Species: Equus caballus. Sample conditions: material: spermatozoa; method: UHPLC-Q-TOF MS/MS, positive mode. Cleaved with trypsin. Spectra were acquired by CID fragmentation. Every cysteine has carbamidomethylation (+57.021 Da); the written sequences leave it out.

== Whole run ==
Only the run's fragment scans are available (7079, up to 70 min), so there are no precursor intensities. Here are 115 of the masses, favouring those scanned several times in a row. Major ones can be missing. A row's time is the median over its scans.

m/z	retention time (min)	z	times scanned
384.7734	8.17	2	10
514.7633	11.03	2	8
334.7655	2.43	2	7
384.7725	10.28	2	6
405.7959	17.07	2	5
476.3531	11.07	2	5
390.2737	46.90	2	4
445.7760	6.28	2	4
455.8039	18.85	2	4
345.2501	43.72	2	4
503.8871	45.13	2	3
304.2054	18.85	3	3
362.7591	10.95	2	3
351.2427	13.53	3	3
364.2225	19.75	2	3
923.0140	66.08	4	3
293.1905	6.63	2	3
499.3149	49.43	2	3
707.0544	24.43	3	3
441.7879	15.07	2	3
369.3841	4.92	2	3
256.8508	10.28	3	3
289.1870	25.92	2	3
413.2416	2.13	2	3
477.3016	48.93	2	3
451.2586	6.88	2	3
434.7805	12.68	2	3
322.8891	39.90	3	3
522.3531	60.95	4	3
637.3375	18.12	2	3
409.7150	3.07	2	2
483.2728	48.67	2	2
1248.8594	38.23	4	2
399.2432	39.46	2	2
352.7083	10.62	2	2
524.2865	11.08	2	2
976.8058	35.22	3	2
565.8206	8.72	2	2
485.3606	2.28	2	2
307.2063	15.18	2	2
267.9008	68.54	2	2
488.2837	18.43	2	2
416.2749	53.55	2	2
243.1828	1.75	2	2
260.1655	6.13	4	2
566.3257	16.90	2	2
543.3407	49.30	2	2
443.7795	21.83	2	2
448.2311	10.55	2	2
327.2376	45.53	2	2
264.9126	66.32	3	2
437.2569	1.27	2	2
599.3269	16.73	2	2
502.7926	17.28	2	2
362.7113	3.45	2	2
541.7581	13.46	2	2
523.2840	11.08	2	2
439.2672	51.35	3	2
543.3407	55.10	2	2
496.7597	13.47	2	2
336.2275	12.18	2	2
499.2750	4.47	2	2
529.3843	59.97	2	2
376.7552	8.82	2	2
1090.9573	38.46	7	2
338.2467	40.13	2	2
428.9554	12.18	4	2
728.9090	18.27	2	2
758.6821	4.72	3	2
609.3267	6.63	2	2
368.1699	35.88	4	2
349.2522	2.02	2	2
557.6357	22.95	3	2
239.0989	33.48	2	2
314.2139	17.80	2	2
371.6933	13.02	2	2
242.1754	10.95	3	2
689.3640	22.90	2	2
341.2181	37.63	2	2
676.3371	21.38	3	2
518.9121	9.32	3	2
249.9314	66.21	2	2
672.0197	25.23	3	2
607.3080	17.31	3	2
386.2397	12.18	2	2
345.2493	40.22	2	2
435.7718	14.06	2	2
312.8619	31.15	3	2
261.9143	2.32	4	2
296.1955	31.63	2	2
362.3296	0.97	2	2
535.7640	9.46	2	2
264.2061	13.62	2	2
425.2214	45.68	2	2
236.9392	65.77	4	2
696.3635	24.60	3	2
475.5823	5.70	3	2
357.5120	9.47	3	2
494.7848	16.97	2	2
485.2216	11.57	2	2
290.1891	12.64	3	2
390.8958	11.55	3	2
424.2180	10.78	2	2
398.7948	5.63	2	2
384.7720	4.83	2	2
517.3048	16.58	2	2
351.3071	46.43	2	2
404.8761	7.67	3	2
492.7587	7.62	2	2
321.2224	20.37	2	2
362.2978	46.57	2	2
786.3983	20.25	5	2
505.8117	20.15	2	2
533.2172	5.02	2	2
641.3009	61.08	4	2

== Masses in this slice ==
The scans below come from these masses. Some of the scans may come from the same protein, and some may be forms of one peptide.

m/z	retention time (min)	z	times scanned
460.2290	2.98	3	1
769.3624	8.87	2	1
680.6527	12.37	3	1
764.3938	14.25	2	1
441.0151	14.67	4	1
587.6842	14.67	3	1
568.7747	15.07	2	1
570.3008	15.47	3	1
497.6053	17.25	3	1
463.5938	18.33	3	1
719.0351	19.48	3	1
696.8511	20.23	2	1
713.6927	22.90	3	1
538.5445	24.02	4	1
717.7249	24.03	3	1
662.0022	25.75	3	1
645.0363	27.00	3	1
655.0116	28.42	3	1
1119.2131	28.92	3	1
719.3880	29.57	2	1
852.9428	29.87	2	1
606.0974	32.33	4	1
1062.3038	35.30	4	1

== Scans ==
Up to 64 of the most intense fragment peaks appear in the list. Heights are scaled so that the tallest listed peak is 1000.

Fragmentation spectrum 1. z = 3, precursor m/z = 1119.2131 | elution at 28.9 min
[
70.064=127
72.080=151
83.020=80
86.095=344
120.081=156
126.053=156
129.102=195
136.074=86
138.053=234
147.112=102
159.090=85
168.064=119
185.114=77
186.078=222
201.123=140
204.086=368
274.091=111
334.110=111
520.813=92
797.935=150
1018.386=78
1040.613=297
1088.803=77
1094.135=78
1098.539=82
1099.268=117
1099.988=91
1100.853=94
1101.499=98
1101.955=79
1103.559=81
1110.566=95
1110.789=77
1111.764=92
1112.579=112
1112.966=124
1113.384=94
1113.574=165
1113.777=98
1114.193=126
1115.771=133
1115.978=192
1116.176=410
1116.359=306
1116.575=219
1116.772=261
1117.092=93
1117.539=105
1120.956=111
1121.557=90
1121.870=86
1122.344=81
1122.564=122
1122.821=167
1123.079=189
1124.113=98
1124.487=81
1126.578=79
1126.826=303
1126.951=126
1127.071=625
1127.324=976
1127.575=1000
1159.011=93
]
Possible identities:
  TKPGCSMLEIWDVEDPSNAANPPLCSILLK: 0.60
Source protein: Dpy-19 like 2 (DPY19L2, A0A3Q2GVU4), if the peptide is right
Fragment matches: P immonium 70.064; V immonium 72.080; L/I immonium 86.095; y1-H2O 129.102; y1 147.112; W immonium 159.090; y9++ 520.813; y15++ 797.935; y9 1040.613; b20++ 1101.499; b10 1117.539

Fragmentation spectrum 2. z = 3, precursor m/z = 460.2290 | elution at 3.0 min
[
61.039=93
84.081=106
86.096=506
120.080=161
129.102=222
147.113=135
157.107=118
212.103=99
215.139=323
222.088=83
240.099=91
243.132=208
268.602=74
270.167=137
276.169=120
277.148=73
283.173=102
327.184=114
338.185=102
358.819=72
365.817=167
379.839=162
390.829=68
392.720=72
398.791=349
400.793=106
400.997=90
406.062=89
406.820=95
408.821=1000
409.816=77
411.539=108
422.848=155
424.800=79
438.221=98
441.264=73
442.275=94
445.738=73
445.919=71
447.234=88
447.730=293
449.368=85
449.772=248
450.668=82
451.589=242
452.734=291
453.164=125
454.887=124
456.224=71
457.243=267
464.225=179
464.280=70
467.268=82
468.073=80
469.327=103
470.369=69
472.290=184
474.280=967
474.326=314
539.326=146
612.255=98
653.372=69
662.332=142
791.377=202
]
Possible identities:
  FHKLPSGNCYR: 0.35
Source protein: A-kinase anchoring protein 4 (AKAP4, F6Y5Z4), if the peptide is right
Fragment matches: K-NH3 immonium 84.081; L/I immonium 86.096; F immonium 120.080; y1-H2O 157.107; y2 338.185; y4 612.255

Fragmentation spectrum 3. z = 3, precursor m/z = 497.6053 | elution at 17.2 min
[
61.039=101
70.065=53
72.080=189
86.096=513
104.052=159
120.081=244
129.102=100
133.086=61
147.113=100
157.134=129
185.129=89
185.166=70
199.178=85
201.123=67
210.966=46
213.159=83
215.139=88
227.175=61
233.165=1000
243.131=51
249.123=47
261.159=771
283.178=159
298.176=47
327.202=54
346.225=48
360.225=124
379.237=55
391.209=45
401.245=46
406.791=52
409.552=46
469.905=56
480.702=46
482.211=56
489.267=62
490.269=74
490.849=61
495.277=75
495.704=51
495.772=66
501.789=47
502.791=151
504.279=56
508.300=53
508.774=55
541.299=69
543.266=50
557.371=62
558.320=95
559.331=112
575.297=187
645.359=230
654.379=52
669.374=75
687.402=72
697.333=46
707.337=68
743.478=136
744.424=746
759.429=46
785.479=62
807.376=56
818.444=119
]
Possible identities:
  ILKESLTMWNQK: 0.45
Source protein: A-kinase anchoring protein 4 (AKAP4, F6Y5Z4), if the peptide is right
Fragment matches: L/I immonium 86.096; M immonium 104.052; y1-H2O 129.102; y1 147.113; a2 199.178; b2 227.175; y4 575.297; b7 785.479; y6 807.376

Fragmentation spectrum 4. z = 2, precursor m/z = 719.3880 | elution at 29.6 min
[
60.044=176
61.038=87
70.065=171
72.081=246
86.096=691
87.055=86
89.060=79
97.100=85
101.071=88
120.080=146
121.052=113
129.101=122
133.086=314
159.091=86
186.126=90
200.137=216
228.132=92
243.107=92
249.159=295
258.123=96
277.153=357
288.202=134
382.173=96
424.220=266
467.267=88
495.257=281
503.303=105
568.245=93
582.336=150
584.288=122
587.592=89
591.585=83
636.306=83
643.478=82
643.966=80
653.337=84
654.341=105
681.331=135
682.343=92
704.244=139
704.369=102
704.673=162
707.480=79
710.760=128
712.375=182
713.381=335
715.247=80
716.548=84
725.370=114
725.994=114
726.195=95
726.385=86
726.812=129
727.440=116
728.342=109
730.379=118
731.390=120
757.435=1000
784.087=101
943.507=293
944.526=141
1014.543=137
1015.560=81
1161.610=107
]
Possible identities:
  IYFAWPAMLAVR: 0.90
Source protein: ATP binding cassette subfamily A member 14 (ABCA14, F6UX18)
Fragment matches: P immonium 70.065; V immonium 72.081; L/I immonium 86.096; F immonium 120.080; W immonium 159.091; a2 249.159; int(AW) 258.123; b2 277.153; int(YFA) 382.173; b3 424.220; b4 495.257; a5 653.337; b5 681.331; y7 757.435; y8 943.507; y9 1014.543; y10 1161.610

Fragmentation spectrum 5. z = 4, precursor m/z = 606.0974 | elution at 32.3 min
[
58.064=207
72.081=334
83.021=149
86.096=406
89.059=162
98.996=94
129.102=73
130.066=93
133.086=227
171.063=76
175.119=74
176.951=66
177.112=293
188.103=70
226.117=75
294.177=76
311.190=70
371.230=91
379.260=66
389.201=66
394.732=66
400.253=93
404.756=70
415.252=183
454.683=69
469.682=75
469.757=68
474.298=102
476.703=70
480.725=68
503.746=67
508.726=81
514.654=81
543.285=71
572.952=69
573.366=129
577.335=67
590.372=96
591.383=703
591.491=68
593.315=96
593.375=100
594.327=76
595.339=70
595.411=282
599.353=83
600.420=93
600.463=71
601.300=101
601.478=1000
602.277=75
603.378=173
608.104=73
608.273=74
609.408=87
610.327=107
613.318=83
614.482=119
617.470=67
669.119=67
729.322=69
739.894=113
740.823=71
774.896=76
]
Possible identities:
  QLVQNLSLQVLYSWFKVVTR: 0.45
Source protein: Sphingosine-1-phosphate phosphatase 2 (SGPP2, A0A9L0SBL2), if the peptide is right
Fragment matches: V immonium 72.081; L/I immonium 86.096; y1 175.119; y4 474.298; y9++ 593.315

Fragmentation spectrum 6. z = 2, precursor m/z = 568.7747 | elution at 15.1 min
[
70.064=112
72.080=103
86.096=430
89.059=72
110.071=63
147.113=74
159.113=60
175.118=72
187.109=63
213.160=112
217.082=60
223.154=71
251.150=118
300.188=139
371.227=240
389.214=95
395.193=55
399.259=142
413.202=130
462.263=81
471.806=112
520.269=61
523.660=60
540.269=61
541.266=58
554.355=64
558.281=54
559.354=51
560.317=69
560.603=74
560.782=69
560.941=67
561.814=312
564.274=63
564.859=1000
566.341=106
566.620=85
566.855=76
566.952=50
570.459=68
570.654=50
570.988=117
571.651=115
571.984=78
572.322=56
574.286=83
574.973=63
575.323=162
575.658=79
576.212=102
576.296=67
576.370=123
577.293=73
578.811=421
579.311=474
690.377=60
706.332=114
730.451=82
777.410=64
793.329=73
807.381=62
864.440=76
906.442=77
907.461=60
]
Possible identities:
  ESLTMWNQK: 0.90
Source protein: A-kinase anchoring protein 4 (AKAP4, F6Y5Z4)
Fragment matches: L/I immonium 86.096; y1 147.113; b2 217.082; y3 389.214; y6-H2O++ 395.193; b4-H2O 413.202; y5 706.332; y6 807.381

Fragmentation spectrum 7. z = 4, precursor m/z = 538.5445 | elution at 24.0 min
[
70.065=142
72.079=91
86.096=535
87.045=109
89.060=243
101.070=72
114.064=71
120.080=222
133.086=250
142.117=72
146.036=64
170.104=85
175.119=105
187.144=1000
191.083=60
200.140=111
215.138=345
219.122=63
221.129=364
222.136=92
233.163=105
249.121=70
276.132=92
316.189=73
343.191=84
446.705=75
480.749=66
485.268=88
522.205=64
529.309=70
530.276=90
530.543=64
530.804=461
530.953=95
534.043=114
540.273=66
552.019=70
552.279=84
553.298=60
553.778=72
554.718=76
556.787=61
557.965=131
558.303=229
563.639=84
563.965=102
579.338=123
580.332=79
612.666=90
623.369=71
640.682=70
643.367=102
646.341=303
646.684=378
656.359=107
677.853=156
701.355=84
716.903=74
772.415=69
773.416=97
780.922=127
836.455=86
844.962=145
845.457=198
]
Possible identities:
  TITFQQFQEAVKELGQKR: 0.90
Source protein: Tubulin polymerization promoting protein family member 2 (TPPP2, A0A9L0TT02)
Fragment matches: V immonium 72.079; L/I immonium 86.096; Q immonium 101.070; F immonium 120.080; y1 175.119; a2 187.144; b2 215.138; b3 316.189; precursor-H2O++++ 534.043; y14+++ 563.639; y10++ 579.338; y15+++ 612.666; y11++ 643.367; y16+++ 646.341; b6-H2O 701.355; y12++ 716.903; y13-NH3++ 772.415; y13++ 780.922; y14-NH3++ 836.455; y14++ 844.962; y14++ 13C 845.457

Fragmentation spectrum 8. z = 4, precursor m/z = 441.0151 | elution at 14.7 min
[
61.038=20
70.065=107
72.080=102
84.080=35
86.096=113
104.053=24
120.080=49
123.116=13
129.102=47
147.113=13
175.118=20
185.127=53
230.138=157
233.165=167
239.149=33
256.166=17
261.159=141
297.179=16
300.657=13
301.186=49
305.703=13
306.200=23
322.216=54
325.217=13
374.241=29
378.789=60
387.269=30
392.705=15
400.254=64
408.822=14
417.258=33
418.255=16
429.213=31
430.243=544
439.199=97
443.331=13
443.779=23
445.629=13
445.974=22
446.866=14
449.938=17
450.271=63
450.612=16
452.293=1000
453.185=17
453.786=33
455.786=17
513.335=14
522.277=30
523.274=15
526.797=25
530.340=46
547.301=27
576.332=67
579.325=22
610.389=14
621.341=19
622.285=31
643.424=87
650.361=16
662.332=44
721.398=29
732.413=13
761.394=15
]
Possible identities:
  LRNESNLKPVPIVGPK: 0.90
Source protein: Saccharopine dehydrogenase-like oxidoreductase (SCCPDH, F6VHF2)
Fragment matches: P immonium 70.065; V immonium 72.080; K-NH3 immonium 84.080; L/I immonium 86.096; y1-H2O 129.102; y1 147.113; b5++ 300.657; y3 301.186; y6++ 305.703; y4 400.254; y5 513.335; b9++ 526.797; b10++ 576.332; y6 610.389

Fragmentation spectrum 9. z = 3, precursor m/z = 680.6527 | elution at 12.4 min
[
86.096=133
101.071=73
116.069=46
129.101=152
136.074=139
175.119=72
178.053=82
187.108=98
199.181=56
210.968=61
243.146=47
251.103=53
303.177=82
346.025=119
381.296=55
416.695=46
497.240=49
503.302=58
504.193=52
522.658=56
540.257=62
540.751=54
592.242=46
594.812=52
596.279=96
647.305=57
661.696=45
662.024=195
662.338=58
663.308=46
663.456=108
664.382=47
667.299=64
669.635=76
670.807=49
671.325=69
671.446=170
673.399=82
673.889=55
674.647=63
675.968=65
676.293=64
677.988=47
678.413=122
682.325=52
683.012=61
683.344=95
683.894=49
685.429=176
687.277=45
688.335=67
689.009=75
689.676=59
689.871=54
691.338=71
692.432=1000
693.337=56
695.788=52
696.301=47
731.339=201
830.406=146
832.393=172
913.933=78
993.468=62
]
Possible identities:
  DVCKVDLYSQTGQQDQR: 0.90
Source protein: A-kinase anchoring protein 4 (AKAP4, F6Y5Z4)
Fragment matches: L/I immonium 86.096; Q immonium 101.071; Y immonium 136.074; y1 175.119; a2 187.108; y2 303.177; y7++ 416.695; b8++ 497.240; b9++ 540.751; b10-NH3++ 596.279; precursor-H2O+++ 674.647; y6 731.339; b7 830.406; y7 832.393; b8 993.468

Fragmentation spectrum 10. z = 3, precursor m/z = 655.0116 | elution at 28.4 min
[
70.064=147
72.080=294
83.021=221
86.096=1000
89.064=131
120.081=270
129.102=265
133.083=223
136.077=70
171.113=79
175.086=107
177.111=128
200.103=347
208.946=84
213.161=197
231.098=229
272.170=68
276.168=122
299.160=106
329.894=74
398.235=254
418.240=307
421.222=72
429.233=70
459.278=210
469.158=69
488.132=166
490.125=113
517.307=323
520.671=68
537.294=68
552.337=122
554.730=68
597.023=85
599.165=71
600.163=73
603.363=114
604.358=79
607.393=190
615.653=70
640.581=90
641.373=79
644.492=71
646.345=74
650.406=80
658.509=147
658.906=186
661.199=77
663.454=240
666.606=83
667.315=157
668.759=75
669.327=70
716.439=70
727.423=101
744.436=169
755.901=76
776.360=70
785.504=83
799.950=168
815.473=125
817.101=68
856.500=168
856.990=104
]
Possible identities:
  FKPEICEMIANLVSVGR: 0.90
Source protein: Dynein axonemal heavy chain 8 (DNAH8, F6XL90)
Fragment matches: P immonium 70.064; V immonium 72.080; L/I immonium 86.096; F immonium 120.081; b2 276.168; int(ANLV) 398.235; y4 418.240; y5 517.307; b11++ 667.315; y7 744.436; y8 815.473

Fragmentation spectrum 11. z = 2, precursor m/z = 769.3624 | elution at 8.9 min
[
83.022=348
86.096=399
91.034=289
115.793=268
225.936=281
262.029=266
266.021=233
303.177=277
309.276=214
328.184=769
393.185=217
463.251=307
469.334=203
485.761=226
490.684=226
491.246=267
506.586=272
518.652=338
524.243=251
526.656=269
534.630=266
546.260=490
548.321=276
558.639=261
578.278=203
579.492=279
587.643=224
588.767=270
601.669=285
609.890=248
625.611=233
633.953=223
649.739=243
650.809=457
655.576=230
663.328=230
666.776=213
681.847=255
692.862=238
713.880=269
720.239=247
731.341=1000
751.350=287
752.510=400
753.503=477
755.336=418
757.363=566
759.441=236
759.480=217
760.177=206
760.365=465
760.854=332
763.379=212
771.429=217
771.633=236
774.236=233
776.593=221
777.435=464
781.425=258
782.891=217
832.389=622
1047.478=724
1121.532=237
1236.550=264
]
Compared with scan 9, the neutral mass is about 502.23 Da lighter. Shared peaks include scan 9's y2, y6 and y7. Shifted by that mass: scan 9's b7 to 328.184 (b3 here), b8 to 491.246 (b4 here).
Possible identities:
  VDLYSQTGQQDQR: 0.99
Source protein: A-kinase anchoring protein 4 (AKAP4, F6Y5Z4)
Fragment matches: L/I immonium 86.096; y2 303.177; b3 328.184; a4 463.251; b4 491.246; y9++ 524.243; y4 546.260; b5 578.278; y6 731.341; precursor-H2O++ 760.365; precursor-NH3++ 760.854; y7 832.389; y9 1047.478

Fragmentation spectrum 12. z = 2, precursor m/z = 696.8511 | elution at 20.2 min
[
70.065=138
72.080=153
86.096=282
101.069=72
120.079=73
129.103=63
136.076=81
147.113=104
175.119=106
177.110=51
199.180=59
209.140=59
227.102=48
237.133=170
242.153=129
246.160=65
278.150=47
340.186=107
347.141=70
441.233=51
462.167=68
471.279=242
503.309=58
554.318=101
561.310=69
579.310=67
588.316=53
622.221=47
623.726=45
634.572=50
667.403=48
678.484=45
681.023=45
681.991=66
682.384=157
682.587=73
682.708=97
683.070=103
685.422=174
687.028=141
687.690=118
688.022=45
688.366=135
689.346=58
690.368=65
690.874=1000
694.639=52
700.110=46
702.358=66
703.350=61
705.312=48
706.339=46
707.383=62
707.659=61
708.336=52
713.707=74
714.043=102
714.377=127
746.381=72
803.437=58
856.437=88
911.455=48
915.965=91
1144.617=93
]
Possible identities:
  SMQDKLESWLR: 0.90
Source protein: Mitochondria-eating protein (SPATA18, A0A3Q2GWW7)
Fragment matches: L/I immonium 86.096; y1 175.119; b3 347.141; b4 462.167; y4 561.310; y9-NH3++ 579.310; y5 690.368; b6 703.350; y6 803.437

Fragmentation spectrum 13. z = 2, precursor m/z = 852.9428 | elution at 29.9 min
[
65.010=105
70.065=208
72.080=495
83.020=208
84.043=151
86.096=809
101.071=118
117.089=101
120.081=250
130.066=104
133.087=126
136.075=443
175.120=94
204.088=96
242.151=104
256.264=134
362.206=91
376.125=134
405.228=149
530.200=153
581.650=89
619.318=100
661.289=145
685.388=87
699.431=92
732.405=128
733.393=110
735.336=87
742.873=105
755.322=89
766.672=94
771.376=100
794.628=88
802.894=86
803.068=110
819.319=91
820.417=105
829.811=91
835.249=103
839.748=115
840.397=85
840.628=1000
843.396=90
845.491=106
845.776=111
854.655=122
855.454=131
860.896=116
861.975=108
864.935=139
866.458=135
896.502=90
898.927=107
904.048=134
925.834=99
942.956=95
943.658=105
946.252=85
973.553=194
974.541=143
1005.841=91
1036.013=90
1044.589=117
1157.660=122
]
Possible identities:
  SCQTALAQILDVMVR: 0.99
Source protein: Isoleucine--tRNA ligase, mitochondrial (IARS2, A0A3Q2I7V9)
Fragment matches: V immonium 72.080; Q-NH3 immonium 84.043; L/I immonium 86.096; Q immonium 101.071; y1 175.120; b3 376.125; y3 405.228; b5-H2O 530.200; y5 619.318; b6 661.289; y6 732.405; y7 845.491; y8 973.553; y9 1044.589; y10 1157.660

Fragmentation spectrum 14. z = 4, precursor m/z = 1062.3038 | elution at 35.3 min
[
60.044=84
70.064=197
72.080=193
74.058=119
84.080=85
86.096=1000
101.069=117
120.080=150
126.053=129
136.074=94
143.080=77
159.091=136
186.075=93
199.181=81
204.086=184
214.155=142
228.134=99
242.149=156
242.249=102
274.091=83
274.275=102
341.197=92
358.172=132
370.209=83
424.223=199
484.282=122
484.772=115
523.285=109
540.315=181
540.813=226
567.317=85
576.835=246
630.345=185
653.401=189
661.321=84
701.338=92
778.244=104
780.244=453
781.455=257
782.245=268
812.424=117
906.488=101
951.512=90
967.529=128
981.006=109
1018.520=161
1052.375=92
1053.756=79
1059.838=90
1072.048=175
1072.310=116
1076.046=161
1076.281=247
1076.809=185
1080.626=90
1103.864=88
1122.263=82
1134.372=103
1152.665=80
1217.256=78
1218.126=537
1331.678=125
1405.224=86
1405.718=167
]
Possible identities:
  QLQAVLQWIAASQFNIPTLYFLGDDDGQLEKLPEVSAK: 0.90
Source protein: A-kinase anchoring protein 4 (AKAP4, F6Y5Z4)
Fragment matches: S immonium 60.044; P immonium 70.064; V immonium 72.080; K-NH3 immonium 84.080; L/I immonium 86.096; F immonium 120.080; Y immonium 136.074; int(AA) 143.080; W immonium 159.091; a2 214.155; int(NI) 228.134; b2 242.149; int(AASQ) 358.172; b3 370.209; b4-NH3 424.223; b5-NH3 523.285; b5 540.315; y6 630.345; b6 653.401; b7 781.455; y22+++ 812.424; b8 967.529; y18++ 981.006; b9 1080.626; y22++ 1218.126; y24++ 1331.678; y25++ 1405.224; y25++ 13C 1405.718

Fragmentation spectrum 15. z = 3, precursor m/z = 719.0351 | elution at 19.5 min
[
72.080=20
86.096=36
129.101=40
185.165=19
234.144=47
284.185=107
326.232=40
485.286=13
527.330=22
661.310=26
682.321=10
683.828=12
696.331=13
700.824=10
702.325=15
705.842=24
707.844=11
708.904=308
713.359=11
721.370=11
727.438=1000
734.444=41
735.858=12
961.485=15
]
Possible identities:
  KVICFVDVSTLTAEDKDSK: 0.60
Source protein: A-kinase anchoring protein 4 (AKAP4, F6Y5Z4), if the peptide is right
Fragment matches: V immonium 72.080; L/I immonium 86.096; y1-H2O 129.101; y2 234.144; y13-NH3++ 696.331; precursor-NH3+++ 713.359; b17++ 961.485

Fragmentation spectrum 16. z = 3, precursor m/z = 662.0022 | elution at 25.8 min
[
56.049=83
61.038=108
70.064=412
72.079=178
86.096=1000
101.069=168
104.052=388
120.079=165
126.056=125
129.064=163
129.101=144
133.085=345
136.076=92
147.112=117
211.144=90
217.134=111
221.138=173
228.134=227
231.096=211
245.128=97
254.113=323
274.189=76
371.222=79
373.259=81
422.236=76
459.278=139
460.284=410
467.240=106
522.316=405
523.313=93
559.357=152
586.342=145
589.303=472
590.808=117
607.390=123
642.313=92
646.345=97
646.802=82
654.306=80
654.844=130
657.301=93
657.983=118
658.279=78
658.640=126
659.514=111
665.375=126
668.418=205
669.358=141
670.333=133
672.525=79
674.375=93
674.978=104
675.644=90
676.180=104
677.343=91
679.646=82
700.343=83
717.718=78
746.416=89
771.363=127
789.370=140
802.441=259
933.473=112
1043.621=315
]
Possible identities:
  ELNSYSIPFMGADVSVVR: 0.90
Source protein: Saccharopine dehydrogenase-like oxidoreductase (SCCPDH, F6VHF2)
Fragment matches: P immonium 70.064; V immonium 72.079; L/I immonium 86.096; M immonium 104.052; F immonium 120.079; Y immonium 136.076; y2 274.189; y3 373.259; y4 460.284; y9++ 467.240; y5 559.357; y11++ 589.303; y6 674.375; b7-H2O 789.370; y8 802.441; y9 933.473

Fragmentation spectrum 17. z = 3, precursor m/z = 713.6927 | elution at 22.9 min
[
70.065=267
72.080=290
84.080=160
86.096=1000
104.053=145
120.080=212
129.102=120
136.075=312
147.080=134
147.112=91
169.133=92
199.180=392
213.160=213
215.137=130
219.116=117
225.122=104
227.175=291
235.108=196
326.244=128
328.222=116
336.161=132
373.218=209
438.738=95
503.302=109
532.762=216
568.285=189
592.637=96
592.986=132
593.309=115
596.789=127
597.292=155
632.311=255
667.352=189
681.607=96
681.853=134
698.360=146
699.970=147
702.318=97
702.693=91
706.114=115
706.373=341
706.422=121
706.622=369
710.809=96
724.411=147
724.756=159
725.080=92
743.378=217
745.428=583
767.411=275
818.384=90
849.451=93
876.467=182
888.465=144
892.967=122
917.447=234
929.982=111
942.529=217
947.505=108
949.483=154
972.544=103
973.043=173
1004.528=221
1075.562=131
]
Possible identities:
  YNTRPDAVFAGAMPIMASVK: 0.90
Source protein: Dpy-19 like 2 (DPY19L2, A0A3Q2GVU4)
Fragment matches: P immonium 70.065; V immonium 72.080; K-NH3 immonium 84.080; L/I immonium 86.096; M immonium 104.053; F immonium 120.080; y1-H2O 129.102; Y immonium 136.075; y1 147.112; y7++ 373.218; y8++ 438.738; b9++ 532.762; b10++ 568.285; b11++ 596.789; b11++ 13C 597.292; b5 632.311; y7 745.428; b7 818.384; y8 876.467; b8 917.447; y9 947.505; y10 1004.528; y11 1075.562

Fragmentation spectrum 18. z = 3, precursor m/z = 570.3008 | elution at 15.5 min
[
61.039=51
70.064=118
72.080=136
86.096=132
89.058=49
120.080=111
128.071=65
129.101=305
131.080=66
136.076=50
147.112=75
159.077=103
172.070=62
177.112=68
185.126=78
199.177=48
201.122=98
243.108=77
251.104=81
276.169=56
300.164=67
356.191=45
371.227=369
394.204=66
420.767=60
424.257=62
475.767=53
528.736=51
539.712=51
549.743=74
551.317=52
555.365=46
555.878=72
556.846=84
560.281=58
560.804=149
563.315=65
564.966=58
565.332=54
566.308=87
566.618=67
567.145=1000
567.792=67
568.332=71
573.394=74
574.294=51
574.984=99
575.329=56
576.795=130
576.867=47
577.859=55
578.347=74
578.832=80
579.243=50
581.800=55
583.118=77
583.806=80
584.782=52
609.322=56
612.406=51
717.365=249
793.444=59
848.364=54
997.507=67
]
Possible identities:
  FKGKNPDEALADIYK: 0.90
Source protein: Tubulin polymerization promoting protein family member 2 (TPPP2, A0A9L0TT02)
Fragment matches: P immonium 70.064; L/I immonium 86.096; F immonium 120.080; y1-H2O 129.101; Y immonium 136.076; y1 147.112; b2 276.169; b7++ 394.204; y10++ 567.792; b5 575.329; y5 609.322; y13++ 717.365; y7 793.444

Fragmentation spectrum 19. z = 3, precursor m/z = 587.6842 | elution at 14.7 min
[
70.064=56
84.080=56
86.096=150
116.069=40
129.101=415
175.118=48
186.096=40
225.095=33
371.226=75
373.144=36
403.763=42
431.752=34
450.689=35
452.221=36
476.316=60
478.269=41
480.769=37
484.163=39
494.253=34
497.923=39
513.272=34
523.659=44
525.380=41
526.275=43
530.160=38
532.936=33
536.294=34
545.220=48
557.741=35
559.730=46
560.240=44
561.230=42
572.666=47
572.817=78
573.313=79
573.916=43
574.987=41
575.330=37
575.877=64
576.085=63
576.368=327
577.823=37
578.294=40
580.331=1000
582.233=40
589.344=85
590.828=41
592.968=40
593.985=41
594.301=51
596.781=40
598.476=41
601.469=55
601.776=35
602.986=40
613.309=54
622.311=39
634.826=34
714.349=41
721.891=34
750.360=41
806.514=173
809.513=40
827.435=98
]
Possible identities:
  LRNESNLKPVPIVGPK: 0.90
Source protein: Saccharopine dehydrogenase-like oxidoreductase (SCCPDH, F6VHF2)
Fragment matches: P immonium 70.064; K-NH3 immonium 84.080; L/I immonium 86.096; y1-H2O 129.101; y8++ 403.763; b8++ 478.269; b4 513.272; b6 714.349; y8 806.514; b7 827.435

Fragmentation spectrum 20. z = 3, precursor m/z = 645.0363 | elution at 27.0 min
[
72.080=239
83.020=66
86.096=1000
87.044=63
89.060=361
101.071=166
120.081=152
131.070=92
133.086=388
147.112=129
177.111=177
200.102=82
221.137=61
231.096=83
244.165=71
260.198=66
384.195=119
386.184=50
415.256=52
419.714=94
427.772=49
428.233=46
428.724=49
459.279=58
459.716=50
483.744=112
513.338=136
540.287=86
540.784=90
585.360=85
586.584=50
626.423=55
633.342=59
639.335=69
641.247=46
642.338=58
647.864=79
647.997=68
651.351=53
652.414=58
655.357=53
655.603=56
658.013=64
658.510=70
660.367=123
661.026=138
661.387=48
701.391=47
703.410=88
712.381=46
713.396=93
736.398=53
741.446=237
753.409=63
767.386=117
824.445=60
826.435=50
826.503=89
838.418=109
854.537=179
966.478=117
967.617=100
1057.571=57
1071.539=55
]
Possible identities:
  THFPGVGAAQLLDLPLGVK: 0.99
Source protein: Fibrous sheath interacting protein 2 (FSIP2, A0A3Q2HE26)
Fragment matches: V immonium 72.080; L/I immonium 86.096; Q immonium 101.071; F immonium 120.081; y1 147.112; int(AQ) 200.102; b8++ 384.195; b3 386.184; b9++ 419.714; y8++ 427.772; b10++ 483.744; y5 513.338; b11++ 540.287; b11++ 13C 540.784; y6 626.423; b6 639.335; y7 741.446; b8 767.386; b9 838.418; y8 854.537; b10 966.478; y9 967.617

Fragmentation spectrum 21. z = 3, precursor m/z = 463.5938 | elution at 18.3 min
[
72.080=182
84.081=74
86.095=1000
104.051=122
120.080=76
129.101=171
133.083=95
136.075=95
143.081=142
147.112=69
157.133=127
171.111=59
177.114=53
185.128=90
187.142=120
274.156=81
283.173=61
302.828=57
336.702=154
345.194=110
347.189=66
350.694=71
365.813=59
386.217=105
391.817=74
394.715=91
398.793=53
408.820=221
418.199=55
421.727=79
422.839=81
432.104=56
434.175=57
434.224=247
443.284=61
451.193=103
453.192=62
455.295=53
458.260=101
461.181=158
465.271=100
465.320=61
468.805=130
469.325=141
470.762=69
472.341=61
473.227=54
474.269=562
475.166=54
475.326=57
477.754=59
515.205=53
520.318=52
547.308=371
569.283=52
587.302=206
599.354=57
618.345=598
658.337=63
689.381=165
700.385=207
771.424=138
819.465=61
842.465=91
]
Possible identities:
  TLKDEIAALSAEK: 0.99
Source protein: Mitochondria-eating protein (SPATA18, A0A3Q2GWW7)
Fragment matches: K-NH3 immonium 84.081; L/I immonium 86.095; y1-H2O 129.101; int(AA) 143.081; y1 147.112; int(IA-CO) 157.133; int(IA) 185.128; a2 187.142; y5++ 274.156; y7++ 345.194; y3 347.189; b6++ 350.694; b7++ 386.217; y4 434.224; b4 458.260; y5 547.308; b5 587.302; y6 618.345; y7 689.381; b6 700.385; b7 771.424; b8 842.465

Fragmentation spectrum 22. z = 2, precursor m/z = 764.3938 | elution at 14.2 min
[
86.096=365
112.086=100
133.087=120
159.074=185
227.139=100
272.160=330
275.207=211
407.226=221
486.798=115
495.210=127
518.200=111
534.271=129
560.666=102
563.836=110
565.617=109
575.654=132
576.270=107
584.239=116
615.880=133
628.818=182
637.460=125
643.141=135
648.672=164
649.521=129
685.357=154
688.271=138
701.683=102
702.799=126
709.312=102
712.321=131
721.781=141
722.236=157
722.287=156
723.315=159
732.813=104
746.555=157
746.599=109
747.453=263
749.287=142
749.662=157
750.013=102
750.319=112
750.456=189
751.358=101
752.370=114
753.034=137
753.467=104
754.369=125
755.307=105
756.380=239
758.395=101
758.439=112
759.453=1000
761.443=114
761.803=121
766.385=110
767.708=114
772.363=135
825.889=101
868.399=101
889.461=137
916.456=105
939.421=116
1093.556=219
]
Possible identities:
  SAIYGFGDQSNLKK: 0.90
Source protein: Saccharopine dehydrogenase-like oxidoreductase (SCCPDH, F6VHF2)
Fragment matches: L/I immonium 86.096; b2 159.074; b3 272.160; y2 275.207; y11++ 628.818; y12++ 685.357; y8 889.461; b9 939.421; y10 1093.556

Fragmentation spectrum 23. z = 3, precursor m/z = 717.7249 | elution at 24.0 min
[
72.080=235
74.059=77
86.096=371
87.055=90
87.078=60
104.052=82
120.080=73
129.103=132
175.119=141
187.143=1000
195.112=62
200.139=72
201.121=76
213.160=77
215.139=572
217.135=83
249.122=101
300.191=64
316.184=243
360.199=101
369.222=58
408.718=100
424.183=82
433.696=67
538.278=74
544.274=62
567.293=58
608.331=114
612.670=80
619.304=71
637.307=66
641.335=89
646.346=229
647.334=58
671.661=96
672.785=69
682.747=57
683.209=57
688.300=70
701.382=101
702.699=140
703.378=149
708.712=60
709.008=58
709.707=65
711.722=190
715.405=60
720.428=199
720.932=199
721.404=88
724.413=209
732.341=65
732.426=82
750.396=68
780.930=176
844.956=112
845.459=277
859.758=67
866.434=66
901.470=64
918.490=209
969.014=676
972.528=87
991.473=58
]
Same neutral mass as scan 7, at another charge and at about the same time. Recurring here: scan 7's b2, b3, y1, y13++, y14++ and y16+++.
Possible identities:
  TITFQQFQEAVKELGQKR: 0.90
Source protein: Tubulin polymerization promoting protein family member 2 (TPPP2, A0A9L0TT02)
Fragment matches: V immonium 72.080; a1 74.059; L/I immonium 86.096; F immonium 120.080; y1 175.119; a2 187.143; b2 215.139; int(TF) 249.122; b3 316.184; y16+++ 646.346; precursor-H2O+++ 711.722; y13++ 780.930; y14++ 844.956; b7 866.434; y15++ 918.490; y16++ 969.014

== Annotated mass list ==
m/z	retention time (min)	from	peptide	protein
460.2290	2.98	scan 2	FHKLPSGNCYR (only a guess)	AKAP4, if the peptide is right
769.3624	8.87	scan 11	VDLYSQTGQQDQR	AKAP4
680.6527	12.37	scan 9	DVCKVDLYSQTGQQDQR	AKAP4
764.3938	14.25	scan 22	SAIYGFGDQSNLKK	SCCPDH
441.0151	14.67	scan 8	LRNESNLKPVPIVGPK	SCCPDH
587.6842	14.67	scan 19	LRNESNLKPVPIVGPK	SCCPDH
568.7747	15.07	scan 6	ESLTMWNQK	AKAP4
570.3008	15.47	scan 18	FKGKNPDEALADIYK	TPPP2
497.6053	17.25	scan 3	ILKESLTMWNQK (only a guess)	AKAP4, if the peptide is right
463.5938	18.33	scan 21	TLKDEIAALSAEK	SPATA18
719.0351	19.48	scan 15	KVICFVDVSTLTAEDKDSK (uncertain)	AKAP4, if the peptide is right
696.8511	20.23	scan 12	SMQDKLESWLR	SPATA18
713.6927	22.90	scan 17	YNTRPDAVFAGAMPIMASVK	DPY19L2
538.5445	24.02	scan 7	TITFQQFQEAVKELGQKR	TPPP2
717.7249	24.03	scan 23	TITFQQFQEAVKELGQKR	TPPP2
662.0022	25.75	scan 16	ELNSYSIPFMGADVSVVR	SCCPDH
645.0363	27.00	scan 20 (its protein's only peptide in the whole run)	THFPGVGAAQLLDLPLGVK	FSIP2 (rests on one peptide)
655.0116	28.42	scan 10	FKPEICEMIANLVSVGR	DNAH8
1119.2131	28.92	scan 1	TKPGCSMLEIWDVEDPSNAANPPLCSILLK (uncertain)	DPY19L2, if the peptide is right
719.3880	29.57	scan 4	IYFAWPAMLAVR	ABCA14
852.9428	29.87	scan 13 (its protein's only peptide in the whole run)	SCQTALAQILDVMVR	IARS2 (rests on one peptide)
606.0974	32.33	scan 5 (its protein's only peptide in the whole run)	QLVQNLSLQVLYSWFKVVTR (only a guess)	SGPP2, if the peptide is right (rests on one peptide)
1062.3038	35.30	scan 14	QLQAVLQWIAASQFNIPTLYFLGDDDGQLEKLPEVSAK	AKAP4

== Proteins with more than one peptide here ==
- Scans 6, 9, 11 and 14: 4 peptides of A-kinase anchoring protein 4 (AKAP4, F6Y5Z4). These scans cover residues 14-30, 495-503 and 767-804 of its 848 residues. Scans 2, 3 and 15 may belong here too.
- Scans 7, 18 and 23: 2 peptides of Tubulin polymerization promoting protein family member 2 (TPPP2, A0A9L0TT02). These scans cover residues 64-96 of its 171 residues.
- Scans 8, 16, 19 and 22: 3 peptides of Saccharopine dehydrogenase-like oxidoreductase (SCCPDH, F6VHF2). These scans cover residues 334-363 and 375-392 of its 564 residues.
- Scans 12 and 21: 2 peptides of Mitochondria-eating protein (SPATA18, A0A3Q2GWW7). These scans cover residues 16-26 and 235-247 of its 557 residues.